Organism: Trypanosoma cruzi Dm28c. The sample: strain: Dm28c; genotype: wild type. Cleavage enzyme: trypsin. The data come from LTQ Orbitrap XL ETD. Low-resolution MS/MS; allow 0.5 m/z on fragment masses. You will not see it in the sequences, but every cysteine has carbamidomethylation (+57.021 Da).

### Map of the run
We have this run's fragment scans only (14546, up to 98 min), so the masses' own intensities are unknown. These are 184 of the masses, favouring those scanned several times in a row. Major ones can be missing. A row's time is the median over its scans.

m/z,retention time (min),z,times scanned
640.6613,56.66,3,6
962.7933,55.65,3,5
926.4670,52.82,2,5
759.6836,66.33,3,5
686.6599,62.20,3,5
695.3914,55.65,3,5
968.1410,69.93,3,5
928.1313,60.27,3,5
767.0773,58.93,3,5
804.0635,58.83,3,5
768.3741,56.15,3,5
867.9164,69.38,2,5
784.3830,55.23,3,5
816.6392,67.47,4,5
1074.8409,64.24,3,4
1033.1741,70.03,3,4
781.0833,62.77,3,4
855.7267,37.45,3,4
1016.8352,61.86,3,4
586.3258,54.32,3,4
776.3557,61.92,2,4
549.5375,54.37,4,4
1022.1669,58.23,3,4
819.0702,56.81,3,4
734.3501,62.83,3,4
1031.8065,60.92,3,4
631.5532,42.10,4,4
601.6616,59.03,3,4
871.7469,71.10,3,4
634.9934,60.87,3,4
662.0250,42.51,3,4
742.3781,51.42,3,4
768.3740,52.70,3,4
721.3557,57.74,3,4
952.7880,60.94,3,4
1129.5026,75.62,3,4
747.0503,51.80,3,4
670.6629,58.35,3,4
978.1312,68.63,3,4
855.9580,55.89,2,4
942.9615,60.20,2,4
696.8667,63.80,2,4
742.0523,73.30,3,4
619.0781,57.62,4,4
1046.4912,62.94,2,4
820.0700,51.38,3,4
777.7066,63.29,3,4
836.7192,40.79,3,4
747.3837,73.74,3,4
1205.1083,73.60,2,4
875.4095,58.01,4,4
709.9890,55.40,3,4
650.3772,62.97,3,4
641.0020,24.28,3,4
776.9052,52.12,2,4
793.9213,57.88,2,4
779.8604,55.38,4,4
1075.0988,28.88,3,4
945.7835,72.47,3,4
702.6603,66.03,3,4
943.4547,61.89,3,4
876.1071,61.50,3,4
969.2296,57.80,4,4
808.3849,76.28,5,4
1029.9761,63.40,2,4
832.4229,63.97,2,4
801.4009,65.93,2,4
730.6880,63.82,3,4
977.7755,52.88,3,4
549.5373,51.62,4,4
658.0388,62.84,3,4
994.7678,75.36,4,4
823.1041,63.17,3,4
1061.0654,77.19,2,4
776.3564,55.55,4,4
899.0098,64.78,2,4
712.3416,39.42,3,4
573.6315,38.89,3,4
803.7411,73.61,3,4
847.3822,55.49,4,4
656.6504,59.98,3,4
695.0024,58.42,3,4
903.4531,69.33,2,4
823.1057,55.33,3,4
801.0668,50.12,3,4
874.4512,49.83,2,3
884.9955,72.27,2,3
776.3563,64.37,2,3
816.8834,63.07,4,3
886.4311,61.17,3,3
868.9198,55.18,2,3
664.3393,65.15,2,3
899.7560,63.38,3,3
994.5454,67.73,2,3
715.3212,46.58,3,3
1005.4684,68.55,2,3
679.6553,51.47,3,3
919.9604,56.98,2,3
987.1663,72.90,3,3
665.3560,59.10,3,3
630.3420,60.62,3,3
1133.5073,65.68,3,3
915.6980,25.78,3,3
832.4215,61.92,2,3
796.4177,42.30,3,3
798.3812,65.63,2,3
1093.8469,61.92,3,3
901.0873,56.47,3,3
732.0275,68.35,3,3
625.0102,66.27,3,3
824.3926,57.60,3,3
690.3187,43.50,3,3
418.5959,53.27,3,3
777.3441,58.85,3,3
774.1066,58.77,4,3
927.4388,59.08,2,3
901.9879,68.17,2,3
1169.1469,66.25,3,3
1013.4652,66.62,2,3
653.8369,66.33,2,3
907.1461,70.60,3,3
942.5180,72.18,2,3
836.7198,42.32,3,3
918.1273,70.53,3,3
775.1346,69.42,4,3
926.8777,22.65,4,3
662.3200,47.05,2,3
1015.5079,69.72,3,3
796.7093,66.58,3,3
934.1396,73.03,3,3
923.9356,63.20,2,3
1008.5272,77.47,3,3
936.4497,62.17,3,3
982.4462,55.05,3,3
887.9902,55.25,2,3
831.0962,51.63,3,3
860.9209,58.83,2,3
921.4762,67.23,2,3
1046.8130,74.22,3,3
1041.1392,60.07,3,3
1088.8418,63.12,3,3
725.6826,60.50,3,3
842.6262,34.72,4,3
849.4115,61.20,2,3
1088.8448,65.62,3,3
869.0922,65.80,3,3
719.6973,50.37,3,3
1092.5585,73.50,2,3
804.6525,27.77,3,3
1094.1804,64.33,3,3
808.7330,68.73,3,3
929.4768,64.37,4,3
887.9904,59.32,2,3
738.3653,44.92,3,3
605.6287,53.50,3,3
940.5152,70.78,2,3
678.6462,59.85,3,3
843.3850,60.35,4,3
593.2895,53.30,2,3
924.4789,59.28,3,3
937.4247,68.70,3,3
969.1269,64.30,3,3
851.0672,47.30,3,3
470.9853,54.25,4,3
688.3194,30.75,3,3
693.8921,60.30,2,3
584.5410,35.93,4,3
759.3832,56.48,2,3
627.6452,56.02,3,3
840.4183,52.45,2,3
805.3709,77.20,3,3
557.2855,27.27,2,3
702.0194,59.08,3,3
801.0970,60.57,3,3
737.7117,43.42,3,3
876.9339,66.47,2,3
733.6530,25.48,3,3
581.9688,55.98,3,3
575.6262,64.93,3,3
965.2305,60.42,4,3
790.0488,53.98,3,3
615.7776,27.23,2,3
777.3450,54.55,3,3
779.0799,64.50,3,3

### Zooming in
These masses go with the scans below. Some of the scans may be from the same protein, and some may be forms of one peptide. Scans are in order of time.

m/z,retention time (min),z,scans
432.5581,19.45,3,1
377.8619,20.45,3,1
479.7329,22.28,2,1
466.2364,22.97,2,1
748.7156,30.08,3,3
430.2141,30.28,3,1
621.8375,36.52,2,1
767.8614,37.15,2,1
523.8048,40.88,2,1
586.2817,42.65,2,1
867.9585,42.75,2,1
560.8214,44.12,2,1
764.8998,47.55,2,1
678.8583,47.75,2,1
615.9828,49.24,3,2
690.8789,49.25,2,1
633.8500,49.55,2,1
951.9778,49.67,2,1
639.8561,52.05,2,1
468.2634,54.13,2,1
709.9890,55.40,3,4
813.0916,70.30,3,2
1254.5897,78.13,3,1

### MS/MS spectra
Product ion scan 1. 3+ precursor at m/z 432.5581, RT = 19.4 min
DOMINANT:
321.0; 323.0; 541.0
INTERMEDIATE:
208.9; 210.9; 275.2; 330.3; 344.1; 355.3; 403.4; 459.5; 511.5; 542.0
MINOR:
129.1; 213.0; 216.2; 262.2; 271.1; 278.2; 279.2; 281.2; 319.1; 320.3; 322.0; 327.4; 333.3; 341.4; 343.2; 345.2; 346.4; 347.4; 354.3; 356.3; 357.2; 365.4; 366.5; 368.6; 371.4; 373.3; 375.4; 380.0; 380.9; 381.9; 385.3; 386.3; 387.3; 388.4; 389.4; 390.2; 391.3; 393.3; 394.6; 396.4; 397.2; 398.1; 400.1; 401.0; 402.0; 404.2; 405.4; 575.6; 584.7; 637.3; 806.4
What each peak is:
mz,ion
216.2,b2
275.2,y3
319.1,b5²⁺
330.3,y6²⁺
390.2,y4
459.5,y8²⁺
511.5,b8²⁺
541.0,y9²⁺
637.3,b5
Possible peptides: {"SKYEELRDAGK": "99%"}

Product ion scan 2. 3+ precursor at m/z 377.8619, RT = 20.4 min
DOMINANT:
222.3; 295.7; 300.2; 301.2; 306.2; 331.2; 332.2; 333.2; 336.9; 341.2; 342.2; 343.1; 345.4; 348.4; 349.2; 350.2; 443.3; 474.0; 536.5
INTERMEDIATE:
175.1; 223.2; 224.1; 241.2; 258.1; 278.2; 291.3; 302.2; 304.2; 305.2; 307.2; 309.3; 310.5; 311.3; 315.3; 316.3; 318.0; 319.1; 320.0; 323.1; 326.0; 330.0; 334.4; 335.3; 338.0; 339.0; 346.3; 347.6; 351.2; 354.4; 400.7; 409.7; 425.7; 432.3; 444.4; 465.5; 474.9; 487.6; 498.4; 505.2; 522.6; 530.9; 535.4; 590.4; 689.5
What each peak is:
mz,ion
175.1,y1
222.3,b4²⁺
295.7,y4²⁺
306.2,y2
345.4,y5²⁺ or b6²⁺
409.7,y6²⁺
443.3,y3 or b4
474.0,y7²⁺
530.9,y8²⁺
590.4,y4
689.5,y5 or b6
Possible peptides: {"ANKEVFHMR": "99%"}

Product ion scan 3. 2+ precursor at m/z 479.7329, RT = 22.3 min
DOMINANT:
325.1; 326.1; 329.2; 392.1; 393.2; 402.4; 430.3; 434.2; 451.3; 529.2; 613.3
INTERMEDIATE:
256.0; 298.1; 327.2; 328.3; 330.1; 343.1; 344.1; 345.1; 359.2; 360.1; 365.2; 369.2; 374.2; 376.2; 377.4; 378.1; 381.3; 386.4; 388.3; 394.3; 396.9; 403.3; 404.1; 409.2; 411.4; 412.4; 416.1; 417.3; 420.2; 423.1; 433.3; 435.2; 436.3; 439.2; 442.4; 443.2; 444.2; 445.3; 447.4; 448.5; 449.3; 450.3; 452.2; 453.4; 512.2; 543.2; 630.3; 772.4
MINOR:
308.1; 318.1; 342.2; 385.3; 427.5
What each peak is:
mz,ion
329.2,y3
416.1,b4
430.3,y4
451.3,y8²⁺
512.2,b5-NH3
529.2,b5
613.3,b6-NH3
630.3,b6
772.4,y7
Possible peptides: {"GEDNLTPGR": "98%"}

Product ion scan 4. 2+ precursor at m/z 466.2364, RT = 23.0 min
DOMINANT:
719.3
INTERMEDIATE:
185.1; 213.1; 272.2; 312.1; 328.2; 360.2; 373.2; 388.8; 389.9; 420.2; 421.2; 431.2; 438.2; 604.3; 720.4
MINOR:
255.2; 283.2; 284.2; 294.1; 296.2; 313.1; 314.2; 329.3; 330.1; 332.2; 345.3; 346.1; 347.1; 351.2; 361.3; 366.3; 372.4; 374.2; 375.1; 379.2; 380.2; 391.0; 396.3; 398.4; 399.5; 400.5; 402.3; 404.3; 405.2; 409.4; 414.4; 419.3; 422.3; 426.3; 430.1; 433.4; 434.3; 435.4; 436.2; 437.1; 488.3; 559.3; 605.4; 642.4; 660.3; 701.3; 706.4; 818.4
What each peak is:
mz,ion
185.1,a2
213.1,b2
255.2,y2-NH3
272.2,y2
328.2,b3
360.2,y6²⁺
373.2,y3
374.2,y3 iso1
426.3,y4-H2O
488.3,b4
559.3,b5
604.3,y5
605.4,y5 iso1
642.4,b6-H2O
660.3,b6
701.3,y6-H2O
719.3,y6
720.4,y6 iso1
818.4,y7
Possible peptides: {"LVDCATPR": "99%"}

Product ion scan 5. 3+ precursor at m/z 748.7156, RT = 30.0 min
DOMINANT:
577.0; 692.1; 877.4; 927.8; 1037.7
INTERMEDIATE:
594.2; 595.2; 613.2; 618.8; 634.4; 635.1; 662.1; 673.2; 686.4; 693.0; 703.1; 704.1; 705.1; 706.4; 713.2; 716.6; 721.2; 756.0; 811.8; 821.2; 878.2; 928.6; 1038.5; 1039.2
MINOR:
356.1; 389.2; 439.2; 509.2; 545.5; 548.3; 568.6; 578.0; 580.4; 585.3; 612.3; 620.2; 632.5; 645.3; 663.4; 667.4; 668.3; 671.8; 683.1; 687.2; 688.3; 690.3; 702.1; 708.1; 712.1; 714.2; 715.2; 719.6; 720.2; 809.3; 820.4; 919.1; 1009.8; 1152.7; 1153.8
What each peak is:
mz,ion
548.3,y10²⁺
577.0,y11²⁺
618.8,y17³⁺
634.4,y12²⁺
673.2,y18³⁺
692.1,y13²⁺ or y19³⁺
706.4,a7
756.0,y14²⁺
820.4,y15²⁺
877.4,y16²⁺
927.8,y17²⁺
1037.7,y19²⁺
1152.7,y11
1153.8,y11 iso1
Possible peptides: {"AVGYTLEKDDGVQQSGAPRPR": "90%"}

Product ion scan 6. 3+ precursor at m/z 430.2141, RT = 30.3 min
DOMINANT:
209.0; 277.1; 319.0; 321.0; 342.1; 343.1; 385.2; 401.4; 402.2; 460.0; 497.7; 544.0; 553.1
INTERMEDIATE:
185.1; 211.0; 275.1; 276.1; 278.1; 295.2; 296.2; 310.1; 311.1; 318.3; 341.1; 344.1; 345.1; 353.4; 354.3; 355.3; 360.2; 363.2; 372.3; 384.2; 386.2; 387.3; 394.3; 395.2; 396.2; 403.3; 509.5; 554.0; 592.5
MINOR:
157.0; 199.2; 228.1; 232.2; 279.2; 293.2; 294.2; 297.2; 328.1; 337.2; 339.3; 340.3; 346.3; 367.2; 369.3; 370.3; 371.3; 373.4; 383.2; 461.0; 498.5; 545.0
What each peak is:
mz,ion
157.0,a2 or y1-H2O
185.1,b2
345.1,y3
371.3,b4
401.4,y11³⁺
460.0,y8²⁺ or y4
509.5,y9²⁺
553.1,y10²⁺
Possible peptides: {"SPSVSSFHDGIR": "98%"}

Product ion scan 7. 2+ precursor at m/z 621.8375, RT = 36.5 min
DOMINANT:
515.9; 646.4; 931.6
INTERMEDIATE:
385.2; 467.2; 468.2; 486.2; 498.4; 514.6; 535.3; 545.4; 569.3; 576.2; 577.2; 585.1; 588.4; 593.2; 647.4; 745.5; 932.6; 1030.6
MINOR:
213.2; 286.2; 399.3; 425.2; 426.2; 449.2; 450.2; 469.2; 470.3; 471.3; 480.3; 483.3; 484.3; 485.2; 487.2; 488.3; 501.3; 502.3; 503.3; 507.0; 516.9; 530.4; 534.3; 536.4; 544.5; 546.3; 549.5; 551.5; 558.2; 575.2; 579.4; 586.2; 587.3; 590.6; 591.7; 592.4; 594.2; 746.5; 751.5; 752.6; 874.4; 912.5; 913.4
What each peak is:
mz,ion
213.2,b2
480.3,b5-H2O
498.4,b5
515.9,y10²⁺
579.4,b6-H2O
646.4,y6
647.4,y6 iso1
745.5,y7
746.5,y7 iso1
931.6,y9
932.6,y9 iso1
1030.6,y10
Possible peptides: {"VLVGEVPSEASR": "99%"}

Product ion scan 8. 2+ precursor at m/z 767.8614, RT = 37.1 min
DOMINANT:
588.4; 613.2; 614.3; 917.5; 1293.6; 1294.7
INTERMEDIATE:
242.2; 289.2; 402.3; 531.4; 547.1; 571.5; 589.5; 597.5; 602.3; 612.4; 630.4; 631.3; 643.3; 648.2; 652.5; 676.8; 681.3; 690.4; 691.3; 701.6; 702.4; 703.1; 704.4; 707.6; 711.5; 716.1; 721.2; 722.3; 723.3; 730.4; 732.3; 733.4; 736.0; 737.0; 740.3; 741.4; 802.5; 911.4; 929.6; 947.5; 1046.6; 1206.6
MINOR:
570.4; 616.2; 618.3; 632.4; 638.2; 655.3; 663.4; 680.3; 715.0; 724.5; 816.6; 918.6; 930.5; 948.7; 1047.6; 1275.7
What each peak is:
mz,ion
242.2,b2
289.2,y2
402.3,y3
531.4,y4
570.4,y5-H2O
588.4,y5
589.5,y5 iso1
618.3,b5
701.6,y6
711.5,y12²⁺
733.4,b6
802.5,y7
917.5,y8
918.6,y8 iso1
947.5,b8
1046.6,y9
1047.6,y9 iso1
1206.6,y10
1275.7,y11-H2O
1293.6,y11
1294.7,y11 iso1
Possible peptides: {"IQSCEDTIGELNR": "99%"}

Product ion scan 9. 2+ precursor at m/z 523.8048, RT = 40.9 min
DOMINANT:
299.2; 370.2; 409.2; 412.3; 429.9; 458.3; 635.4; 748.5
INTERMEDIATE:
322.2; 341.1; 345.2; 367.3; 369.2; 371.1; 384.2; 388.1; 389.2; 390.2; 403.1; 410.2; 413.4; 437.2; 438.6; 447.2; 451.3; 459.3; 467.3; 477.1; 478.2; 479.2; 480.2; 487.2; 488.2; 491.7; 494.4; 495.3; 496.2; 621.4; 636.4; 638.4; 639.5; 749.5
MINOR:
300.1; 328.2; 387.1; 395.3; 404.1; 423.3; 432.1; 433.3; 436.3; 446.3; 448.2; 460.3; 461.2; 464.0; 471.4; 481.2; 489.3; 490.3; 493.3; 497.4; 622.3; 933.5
What each peak is:
mz,ion
299.2,b3
322.2,y2
395.3,b4-NH3
409.2,y3
410.2,y3 iso1
412.3,b4
413.4,b4 iso1
429.9,y7-H2O²⁺
467.3,y8²⁺
621.4,b6-NH3
635.4,y5
636.4,y5 iso1
638.4,b6
639.5,b6 iso1
748.5,y6
749.5,y6 iso1
933.5,y8
Possible peptides: {"IGQILLSM[Oxidation]R": "99%"}

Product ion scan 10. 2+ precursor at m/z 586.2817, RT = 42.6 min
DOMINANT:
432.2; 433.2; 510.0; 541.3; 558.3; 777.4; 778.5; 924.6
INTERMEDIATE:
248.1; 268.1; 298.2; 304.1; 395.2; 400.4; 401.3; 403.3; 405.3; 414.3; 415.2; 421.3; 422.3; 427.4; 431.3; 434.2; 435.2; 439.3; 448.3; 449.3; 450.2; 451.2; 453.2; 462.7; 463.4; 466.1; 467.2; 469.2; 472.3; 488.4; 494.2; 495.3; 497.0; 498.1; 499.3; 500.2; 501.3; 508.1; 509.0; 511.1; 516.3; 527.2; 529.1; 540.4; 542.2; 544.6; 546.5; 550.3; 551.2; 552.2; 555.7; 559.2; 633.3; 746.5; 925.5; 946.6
What each peak is: none made
Possible peptides: not identified

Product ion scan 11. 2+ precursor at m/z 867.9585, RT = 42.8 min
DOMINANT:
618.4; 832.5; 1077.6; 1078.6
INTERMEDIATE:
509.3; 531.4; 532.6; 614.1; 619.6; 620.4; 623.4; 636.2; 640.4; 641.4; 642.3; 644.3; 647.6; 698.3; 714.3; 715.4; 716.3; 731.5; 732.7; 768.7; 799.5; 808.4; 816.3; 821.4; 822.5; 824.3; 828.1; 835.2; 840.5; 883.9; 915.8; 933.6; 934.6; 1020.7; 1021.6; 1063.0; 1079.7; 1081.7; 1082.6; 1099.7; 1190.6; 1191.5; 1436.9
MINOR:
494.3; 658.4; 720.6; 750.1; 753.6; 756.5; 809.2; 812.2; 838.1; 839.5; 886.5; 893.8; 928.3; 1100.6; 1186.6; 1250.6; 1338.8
What each peak is:
mz,ion
531.4,y5
618.4,y6
619.6,y6 iso1
640.4,b6-H2O
658.4,b6
698.3,b7-NH3
715.4,b7
716.3,b7 iso1
731.5,y7
832.5,y8
933.6,y9
934.6,y9 iso1
1020.7,y10
1077.6,y11
1078.6,y11 iso1
1099.7,b11-H2O
1186.6,b12-H2O
1190.6,y12
1191.5,y12 iso1
Possible peptides: {"VENTTIGSTTISPSSLK": "99%"}

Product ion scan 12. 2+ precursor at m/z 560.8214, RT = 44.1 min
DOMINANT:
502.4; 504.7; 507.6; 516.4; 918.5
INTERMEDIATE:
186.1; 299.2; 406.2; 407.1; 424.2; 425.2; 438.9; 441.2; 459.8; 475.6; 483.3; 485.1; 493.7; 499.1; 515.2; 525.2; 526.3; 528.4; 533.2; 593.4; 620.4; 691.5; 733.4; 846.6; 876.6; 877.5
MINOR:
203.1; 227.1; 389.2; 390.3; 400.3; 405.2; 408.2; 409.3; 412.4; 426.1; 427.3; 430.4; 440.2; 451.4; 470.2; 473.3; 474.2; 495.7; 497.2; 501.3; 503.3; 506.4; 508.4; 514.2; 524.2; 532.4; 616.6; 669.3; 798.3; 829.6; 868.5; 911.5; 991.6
What each peak is:
mz,ion
186.1,b2
203.1,y2
299.2,b3
400.3,b4
412.4,y4-H2O
430.4,y4
516.4,b9²⁺
528.4,b5
532.4,y9²⁺
593.4,y5
691.5,b6
918.5,b8
Possible peptides: {"GKITQYNLLA": "99%"}

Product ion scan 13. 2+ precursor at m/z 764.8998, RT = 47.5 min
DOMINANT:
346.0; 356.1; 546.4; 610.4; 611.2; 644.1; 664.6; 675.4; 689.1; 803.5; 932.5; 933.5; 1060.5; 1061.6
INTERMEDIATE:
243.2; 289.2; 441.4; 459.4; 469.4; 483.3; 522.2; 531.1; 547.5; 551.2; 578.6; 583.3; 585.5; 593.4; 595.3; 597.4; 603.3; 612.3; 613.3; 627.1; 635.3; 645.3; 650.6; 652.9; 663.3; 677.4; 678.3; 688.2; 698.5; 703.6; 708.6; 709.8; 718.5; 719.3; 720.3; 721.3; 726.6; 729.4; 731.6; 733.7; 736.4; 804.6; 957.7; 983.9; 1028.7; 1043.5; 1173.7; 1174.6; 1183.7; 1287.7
What each peak is:
mz,ion
243.2,b2
289.2,y3
356.1,b3
441.4,a4 or y5-H2O
459.4,y5
469.4,b4
531.1,y10²⁺
546.4,y6
547.5,y6 iso1
597.4,b5
644.1,y12²⁺
675.4,y7
698.5,a6
708.6,y13²⁺ or b6-H2O
726.6,b6
803.5,y8
804.6,y8 iso1
932.5,y9
933.5,y9 iso1
1043.5,y10-NH3
1060.5,y10
1061.6,y10 iso1
1173.7,y11
1174.6,y11 iso1
1183.7,b10
Possible peptides: {"LELLQEQESLGGGR": "99%"}

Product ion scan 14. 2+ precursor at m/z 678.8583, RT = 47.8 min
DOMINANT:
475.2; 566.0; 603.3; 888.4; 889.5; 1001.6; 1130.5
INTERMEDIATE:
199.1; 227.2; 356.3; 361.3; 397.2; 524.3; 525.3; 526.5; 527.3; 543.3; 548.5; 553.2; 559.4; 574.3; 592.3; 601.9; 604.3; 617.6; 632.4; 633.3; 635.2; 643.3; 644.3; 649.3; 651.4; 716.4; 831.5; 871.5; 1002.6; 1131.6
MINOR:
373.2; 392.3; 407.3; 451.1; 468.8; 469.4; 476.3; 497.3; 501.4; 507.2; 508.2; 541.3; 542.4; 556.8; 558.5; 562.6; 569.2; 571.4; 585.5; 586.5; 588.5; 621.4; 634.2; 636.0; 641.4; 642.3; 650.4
What each peak is:
mz,ion
199.1,a2
227.2,b2
356.3,b3
361.3,y3
469.4,b4
475.2,y4
476.3,y4 iso1
501.4,y9²⁺
566.0,y10²⁺
603.3,y5
604.3,y5 iso1
641.4,b6
716.4,y6
831.5,y7
888.4,y8
889.5,y8 iso1
1001.6,y9
1002.6,y9 iso1
1130.5,y10
1131.6,y10 iso1
Possible peptides: {"LIEIGDLQNEGR": "99%"}

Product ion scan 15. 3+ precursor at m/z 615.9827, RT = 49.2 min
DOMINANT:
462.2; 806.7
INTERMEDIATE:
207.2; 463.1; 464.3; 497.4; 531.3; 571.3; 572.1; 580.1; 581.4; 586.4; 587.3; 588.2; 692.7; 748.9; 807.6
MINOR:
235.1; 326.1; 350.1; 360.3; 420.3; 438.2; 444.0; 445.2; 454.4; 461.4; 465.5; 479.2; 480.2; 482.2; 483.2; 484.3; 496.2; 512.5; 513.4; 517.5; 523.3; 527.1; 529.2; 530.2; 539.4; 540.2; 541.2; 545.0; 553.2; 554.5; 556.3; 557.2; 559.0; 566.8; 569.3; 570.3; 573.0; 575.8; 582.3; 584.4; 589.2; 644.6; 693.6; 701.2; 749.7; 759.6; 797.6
What each peak is:
mz,ion
207.2,a2
235.1,b2
350.1,b3
462.2,y12³⁺
531.3,y4
571.3,y10²⁺
587.3,y15³⁺
692.7,y12²⁺
748.9,y13²⁺
806.7,y14²⁺
Possible peptides: {"SFDINKPGEVDIENLR": "90%"}

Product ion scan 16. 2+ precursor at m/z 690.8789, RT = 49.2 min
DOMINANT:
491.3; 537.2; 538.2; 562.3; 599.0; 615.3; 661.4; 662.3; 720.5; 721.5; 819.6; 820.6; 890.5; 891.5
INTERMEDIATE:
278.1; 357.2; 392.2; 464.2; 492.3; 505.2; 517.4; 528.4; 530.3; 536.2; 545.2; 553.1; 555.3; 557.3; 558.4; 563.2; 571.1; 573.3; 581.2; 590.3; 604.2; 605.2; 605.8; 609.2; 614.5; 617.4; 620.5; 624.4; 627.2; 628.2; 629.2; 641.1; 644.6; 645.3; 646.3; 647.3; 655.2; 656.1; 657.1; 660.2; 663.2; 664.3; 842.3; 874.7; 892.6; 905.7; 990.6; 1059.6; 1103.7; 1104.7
What each peak is:
mz,ion
278.1,b2
392.2,b3
491.3,b4
492.3,b4 iso1
545.2,b5-NH3
557.3,y5
562.3,b5
563.2,b5 iso1
661.4,b6
720.5,y6
819.6,y7
890.5,y8
1103.7,y10
Possible peptides: {"NYNVAVYPVLTK": "99%"}

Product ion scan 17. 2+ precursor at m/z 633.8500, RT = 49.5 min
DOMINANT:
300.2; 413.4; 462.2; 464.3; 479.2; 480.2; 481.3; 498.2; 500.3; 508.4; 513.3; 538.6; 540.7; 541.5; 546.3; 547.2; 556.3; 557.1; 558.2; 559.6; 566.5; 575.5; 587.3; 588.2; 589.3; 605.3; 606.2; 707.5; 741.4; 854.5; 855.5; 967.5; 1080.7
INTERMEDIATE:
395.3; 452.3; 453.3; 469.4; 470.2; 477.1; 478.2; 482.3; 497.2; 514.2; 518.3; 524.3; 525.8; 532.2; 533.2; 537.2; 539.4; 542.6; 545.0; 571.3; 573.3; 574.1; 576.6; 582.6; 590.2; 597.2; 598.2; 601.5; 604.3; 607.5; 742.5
What each peak is:
mz,ion
300.2,b3
395.3,b4-H2O
413.4,b4
464.3,y4
508.4,b5-H2O
741.4,y6
742.5,y6 iso1
854.5,y7
855.5,y7 iso1
967.5,y8
1080.7,y9
Possible peptides: {"SVLLLNYDTTK": "99%"}

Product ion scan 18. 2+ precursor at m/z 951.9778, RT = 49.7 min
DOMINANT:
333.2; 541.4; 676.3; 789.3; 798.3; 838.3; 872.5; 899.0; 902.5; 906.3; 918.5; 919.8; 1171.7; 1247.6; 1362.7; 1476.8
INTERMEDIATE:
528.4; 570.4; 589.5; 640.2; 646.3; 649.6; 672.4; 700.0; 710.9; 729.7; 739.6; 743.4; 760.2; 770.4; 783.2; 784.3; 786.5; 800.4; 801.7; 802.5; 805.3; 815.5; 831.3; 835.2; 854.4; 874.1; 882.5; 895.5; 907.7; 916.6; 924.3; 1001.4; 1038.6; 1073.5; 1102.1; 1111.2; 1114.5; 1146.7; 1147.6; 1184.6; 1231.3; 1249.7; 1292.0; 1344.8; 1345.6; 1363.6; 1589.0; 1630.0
What each peak is:
mz,ion
528.4,b5
541.4,y5
672.4,y6
801.7,y7
854.4,b8-H2O
872.5,b8
895.5,y16²⁺
902.5,y8
1001.4,b9
1146.7,y10
1147.6,y10 iso1
1247.6,y11
1344.8,b12-H2O
1345.6,b12-H2O iso1
1362.7,b12
1363.6,b12 iso1
1476.8,y13
Possible peptides: {"LVDVTQTDETEMPVVAR": "99%"}

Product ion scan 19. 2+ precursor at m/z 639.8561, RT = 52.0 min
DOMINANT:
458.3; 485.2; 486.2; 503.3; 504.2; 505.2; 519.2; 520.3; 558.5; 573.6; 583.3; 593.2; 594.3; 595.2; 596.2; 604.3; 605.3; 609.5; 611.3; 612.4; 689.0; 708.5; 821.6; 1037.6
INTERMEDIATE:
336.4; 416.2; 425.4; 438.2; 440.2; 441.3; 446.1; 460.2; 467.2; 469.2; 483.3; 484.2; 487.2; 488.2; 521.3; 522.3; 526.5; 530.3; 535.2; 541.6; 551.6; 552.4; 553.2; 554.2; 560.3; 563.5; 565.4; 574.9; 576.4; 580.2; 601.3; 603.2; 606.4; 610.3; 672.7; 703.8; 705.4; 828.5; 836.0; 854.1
What each peak is:
mz,ion
440.2,b4-H2O
458.3,b4 or y4
583.3,y10²⁺
708.5,y6
821.6,y7
1037.6,y9
Possible peptides: {"LQDTLSYLVAR": "98%"}

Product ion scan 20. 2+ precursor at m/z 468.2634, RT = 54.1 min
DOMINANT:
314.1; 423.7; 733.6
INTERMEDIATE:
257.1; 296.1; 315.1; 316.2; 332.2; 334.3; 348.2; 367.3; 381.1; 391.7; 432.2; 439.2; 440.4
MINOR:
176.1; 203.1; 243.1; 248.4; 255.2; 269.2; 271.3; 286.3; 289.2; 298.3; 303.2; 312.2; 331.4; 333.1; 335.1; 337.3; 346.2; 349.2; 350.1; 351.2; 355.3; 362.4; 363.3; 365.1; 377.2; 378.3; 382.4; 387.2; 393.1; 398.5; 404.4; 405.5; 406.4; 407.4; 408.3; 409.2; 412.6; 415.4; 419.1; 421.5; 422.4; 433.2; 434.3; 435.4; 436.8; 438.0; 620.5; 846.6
What each peak is:
mz,ion
203.1,y2
298.3,y3-H2O
316.2,y3
620.5,b5
733.6,b6
846.6,b7
Possible peptides: {"ITQYNLLA": "85%"}

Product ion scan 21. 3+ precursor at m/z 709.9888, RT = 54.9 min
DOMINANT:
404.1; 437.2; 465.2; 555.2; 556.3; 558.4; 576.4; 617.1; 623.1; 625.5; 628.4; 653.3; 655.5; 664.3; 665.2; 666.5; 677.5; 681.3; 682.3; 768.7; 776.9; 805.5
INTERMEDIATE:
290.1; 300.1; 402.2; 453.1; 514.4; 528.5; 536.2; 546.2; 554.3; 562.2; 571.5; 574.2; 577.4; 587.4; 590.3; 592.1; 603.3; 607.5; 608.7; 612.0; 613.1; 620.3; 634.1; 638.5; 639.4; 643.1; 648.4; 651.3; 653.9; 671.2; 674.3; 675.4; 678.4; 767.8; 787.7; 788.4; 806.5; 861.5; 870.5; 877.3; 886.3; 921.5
What each peak is: none made
Possible peptides: unassigned

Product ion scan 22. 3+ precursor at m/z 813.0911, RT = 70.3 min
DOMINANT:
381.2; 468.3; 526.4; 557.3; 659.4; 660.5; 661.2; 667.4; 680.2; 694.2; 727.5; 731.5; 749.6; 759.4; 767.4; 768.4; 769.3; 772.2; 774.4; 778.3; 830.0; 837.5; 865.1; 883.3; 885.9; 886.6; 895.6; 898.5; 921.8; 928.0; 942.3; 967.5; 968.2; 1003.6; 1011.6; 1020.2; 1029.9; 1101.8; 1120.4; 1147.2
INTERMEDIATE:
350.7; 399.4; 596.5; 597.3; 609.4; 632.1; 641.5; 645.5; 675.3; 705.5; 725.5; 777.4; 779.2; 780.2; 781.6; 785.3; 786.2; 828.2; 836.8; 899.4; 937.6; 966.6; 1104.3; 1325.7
What each peak is:
mz,ion
381.2,y3
399.4,b4
468.3,y4
596.5,y5
667.4,y6
694.2,y13²⁺
772.2,b15²⁺
836.8,b16²⁺
885.9,b17²⁺
895.6,y8
921.8,b18²⁺
937.6,b9
966.6,y9
1020.2,y19²⁺
1101.8,b21-H2O²⁺
1104.3,y21-H2O²⁺
Possible peptides: {"LVDAPTNLLNTATFAEVAQSYAK": "99%"}

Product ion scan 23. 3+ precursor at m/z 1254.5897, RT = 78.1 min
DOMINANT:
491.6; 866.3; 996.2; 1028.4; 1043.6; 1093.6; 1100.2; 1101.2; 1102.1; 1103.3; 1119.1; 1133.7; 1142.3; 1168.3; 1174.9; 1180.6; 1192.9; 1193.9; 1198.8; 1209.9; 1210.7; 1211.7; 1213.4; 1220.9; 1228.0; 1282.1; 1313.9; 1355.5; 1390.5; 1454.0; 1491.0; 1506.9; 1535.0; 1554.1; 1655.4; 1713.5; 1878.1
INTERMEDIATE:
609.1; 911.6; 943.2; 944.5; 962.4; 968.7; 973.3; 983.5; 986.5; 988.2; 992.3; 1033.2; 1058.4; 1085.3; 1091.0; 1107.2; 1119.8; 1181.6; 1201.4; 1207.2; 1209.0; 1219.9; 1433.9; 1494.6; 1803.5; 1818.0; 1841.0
What each peak is:
mz,ion
866.3,y8
986.5,b8-H2O
1133.7,b9
1219.9,b21²⁺
1220.9,y12 or y23²⁺
1313.9,y25²⁺
1355.5,b24²⁺
1491.0,b27²⁺
Possible peptides: {"SYEIERPEEDASLMECSHFGATAVALSYLLGGEK with an M+2 precursor": "50%"}

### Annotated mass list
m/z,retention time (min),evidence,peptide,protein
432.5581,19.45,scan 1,SKYEELRDAGK,60S ribosomal protein L10 (A0A7J6Y4T4)
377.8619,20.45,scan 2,ANKEVFHMR,60S ribosomal protein L10 (A0A7J6Y4T4)
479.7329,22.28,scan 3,GEDNLTPGR,Putative retrotransposon hot spot (RHS) protein (A0A2V2V7Y4)
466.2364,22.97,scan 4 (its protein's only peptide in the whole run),LVDCATPR,Reticulon-like protein (A0A2V2VKK4) (rests on one peptide)
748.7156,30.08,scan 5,AVGYTLEKDDGVQQSGAPRPR,Putative retrotransposon hot spot (RHS) protein (A0A2V2V7Y4)
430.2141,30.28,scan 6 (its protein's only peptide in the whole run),SPSVSSFHDGIR,phenylalanine--tRNA ligase (V5B123) (rests on one peptide)
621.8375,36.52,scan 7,VLVGEVPSEASR,Aminopeptidase (V5BWE3)
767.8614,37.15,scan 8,IQSCEDTIGELNR,Putative retrotransposon hot spot (RHS) protein (A0A2V2V7Y4)
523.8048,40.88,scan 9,IGQILLSM[Oxidation]R,60S ribosomal protein L10 (A0A7J6Y4T4)
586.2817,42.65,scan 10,no label,-
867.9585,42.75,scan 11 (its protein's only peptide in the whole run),VENTTIGSTTISPSSLK,C-CAP/cofactor C-like domain-containing protein (V5BRP2) (rests on one peptide)
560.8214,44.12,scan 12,GKITQYNLLA,60S ribosomal protein L10 (A0A7J6Y4T4)
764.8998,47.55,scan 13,LELLQEQESLGGGR,Uncharacterized protein (A0A2V2V015)
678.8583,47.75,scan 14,LIEIGDLQNEGR,Uncharacterized protein (A0A2V2V015)
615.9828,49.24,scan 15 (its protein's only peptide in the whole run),SFDINKPGEVDIENLR,protein-synthesizing GTPase (V5DEC0) (rests on one peptide)
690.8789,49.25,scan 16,NYNVAVYPVLTK,Uncharacterized protein (A0A2V2V015)
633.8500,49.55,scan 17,SVLLLNYDTTK,Uncharacterized protein (A0A2V2V015)
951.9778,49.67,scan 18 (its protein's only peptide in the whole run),LVDVTQTDETEMPVVAR,Unspecified product (V5BBE3) (rests on one peptide)
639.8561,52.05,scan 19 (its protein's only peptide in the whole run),LQDTLSYLVAR,Dynein regulatory complex protein 1/2 N-terminal domain-containing protein (V5BD07) (rests on one peptide)
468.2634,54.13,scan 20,ITQYNLLA,60S ribosomal protein L10 (A0A7J6Y4T4)
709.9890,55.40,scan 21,no label,-
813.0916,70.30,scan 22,LVDAPTNLLNTATFAEVAQSYAK,Aminopeptidase (V5BWE3)
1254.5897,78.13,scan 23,SYEIERPEEDASLMECSHFGATAVALSYLLGGEK with an M+2 precursor (only a guess),"Uncharacterized protein (A0A2V2V015), if the peptide is right"

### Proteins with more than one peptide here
- Scans 1, 2, 9, 12 and 20: 5 peptides of 60S ribosomal protein L10 (ECC02_005312, A0A7J6Y4T4). These scans cover residues 122-130, 173-181, 221-231 and 246-255 of its 255 residues.
- Scans 3, 5 and 8: 3 peptides of Putative retrotransposon hot spot (RHS) protein (C4B63_37g419, A0A2V2V7Y4). These scans cover residues 48-68, 116-124 and 302-314 of its 395 residues.
- Scans 7 and 22: 2 peptides of Aminopeptidase (TCDM_00653, V5BWE3). These scans cover residues 101-112 and 210-232 of its 520 residues.
- Scans 13, 14, 16 and 17: 4 peptides of Uncharacterized protein (C4B63_57g113, A0A2V2V015). These scans cover residues 524-535, 685-698, 1048-1058 and 1103-1114 of its 1183 residues. Scan 23 may belong here too.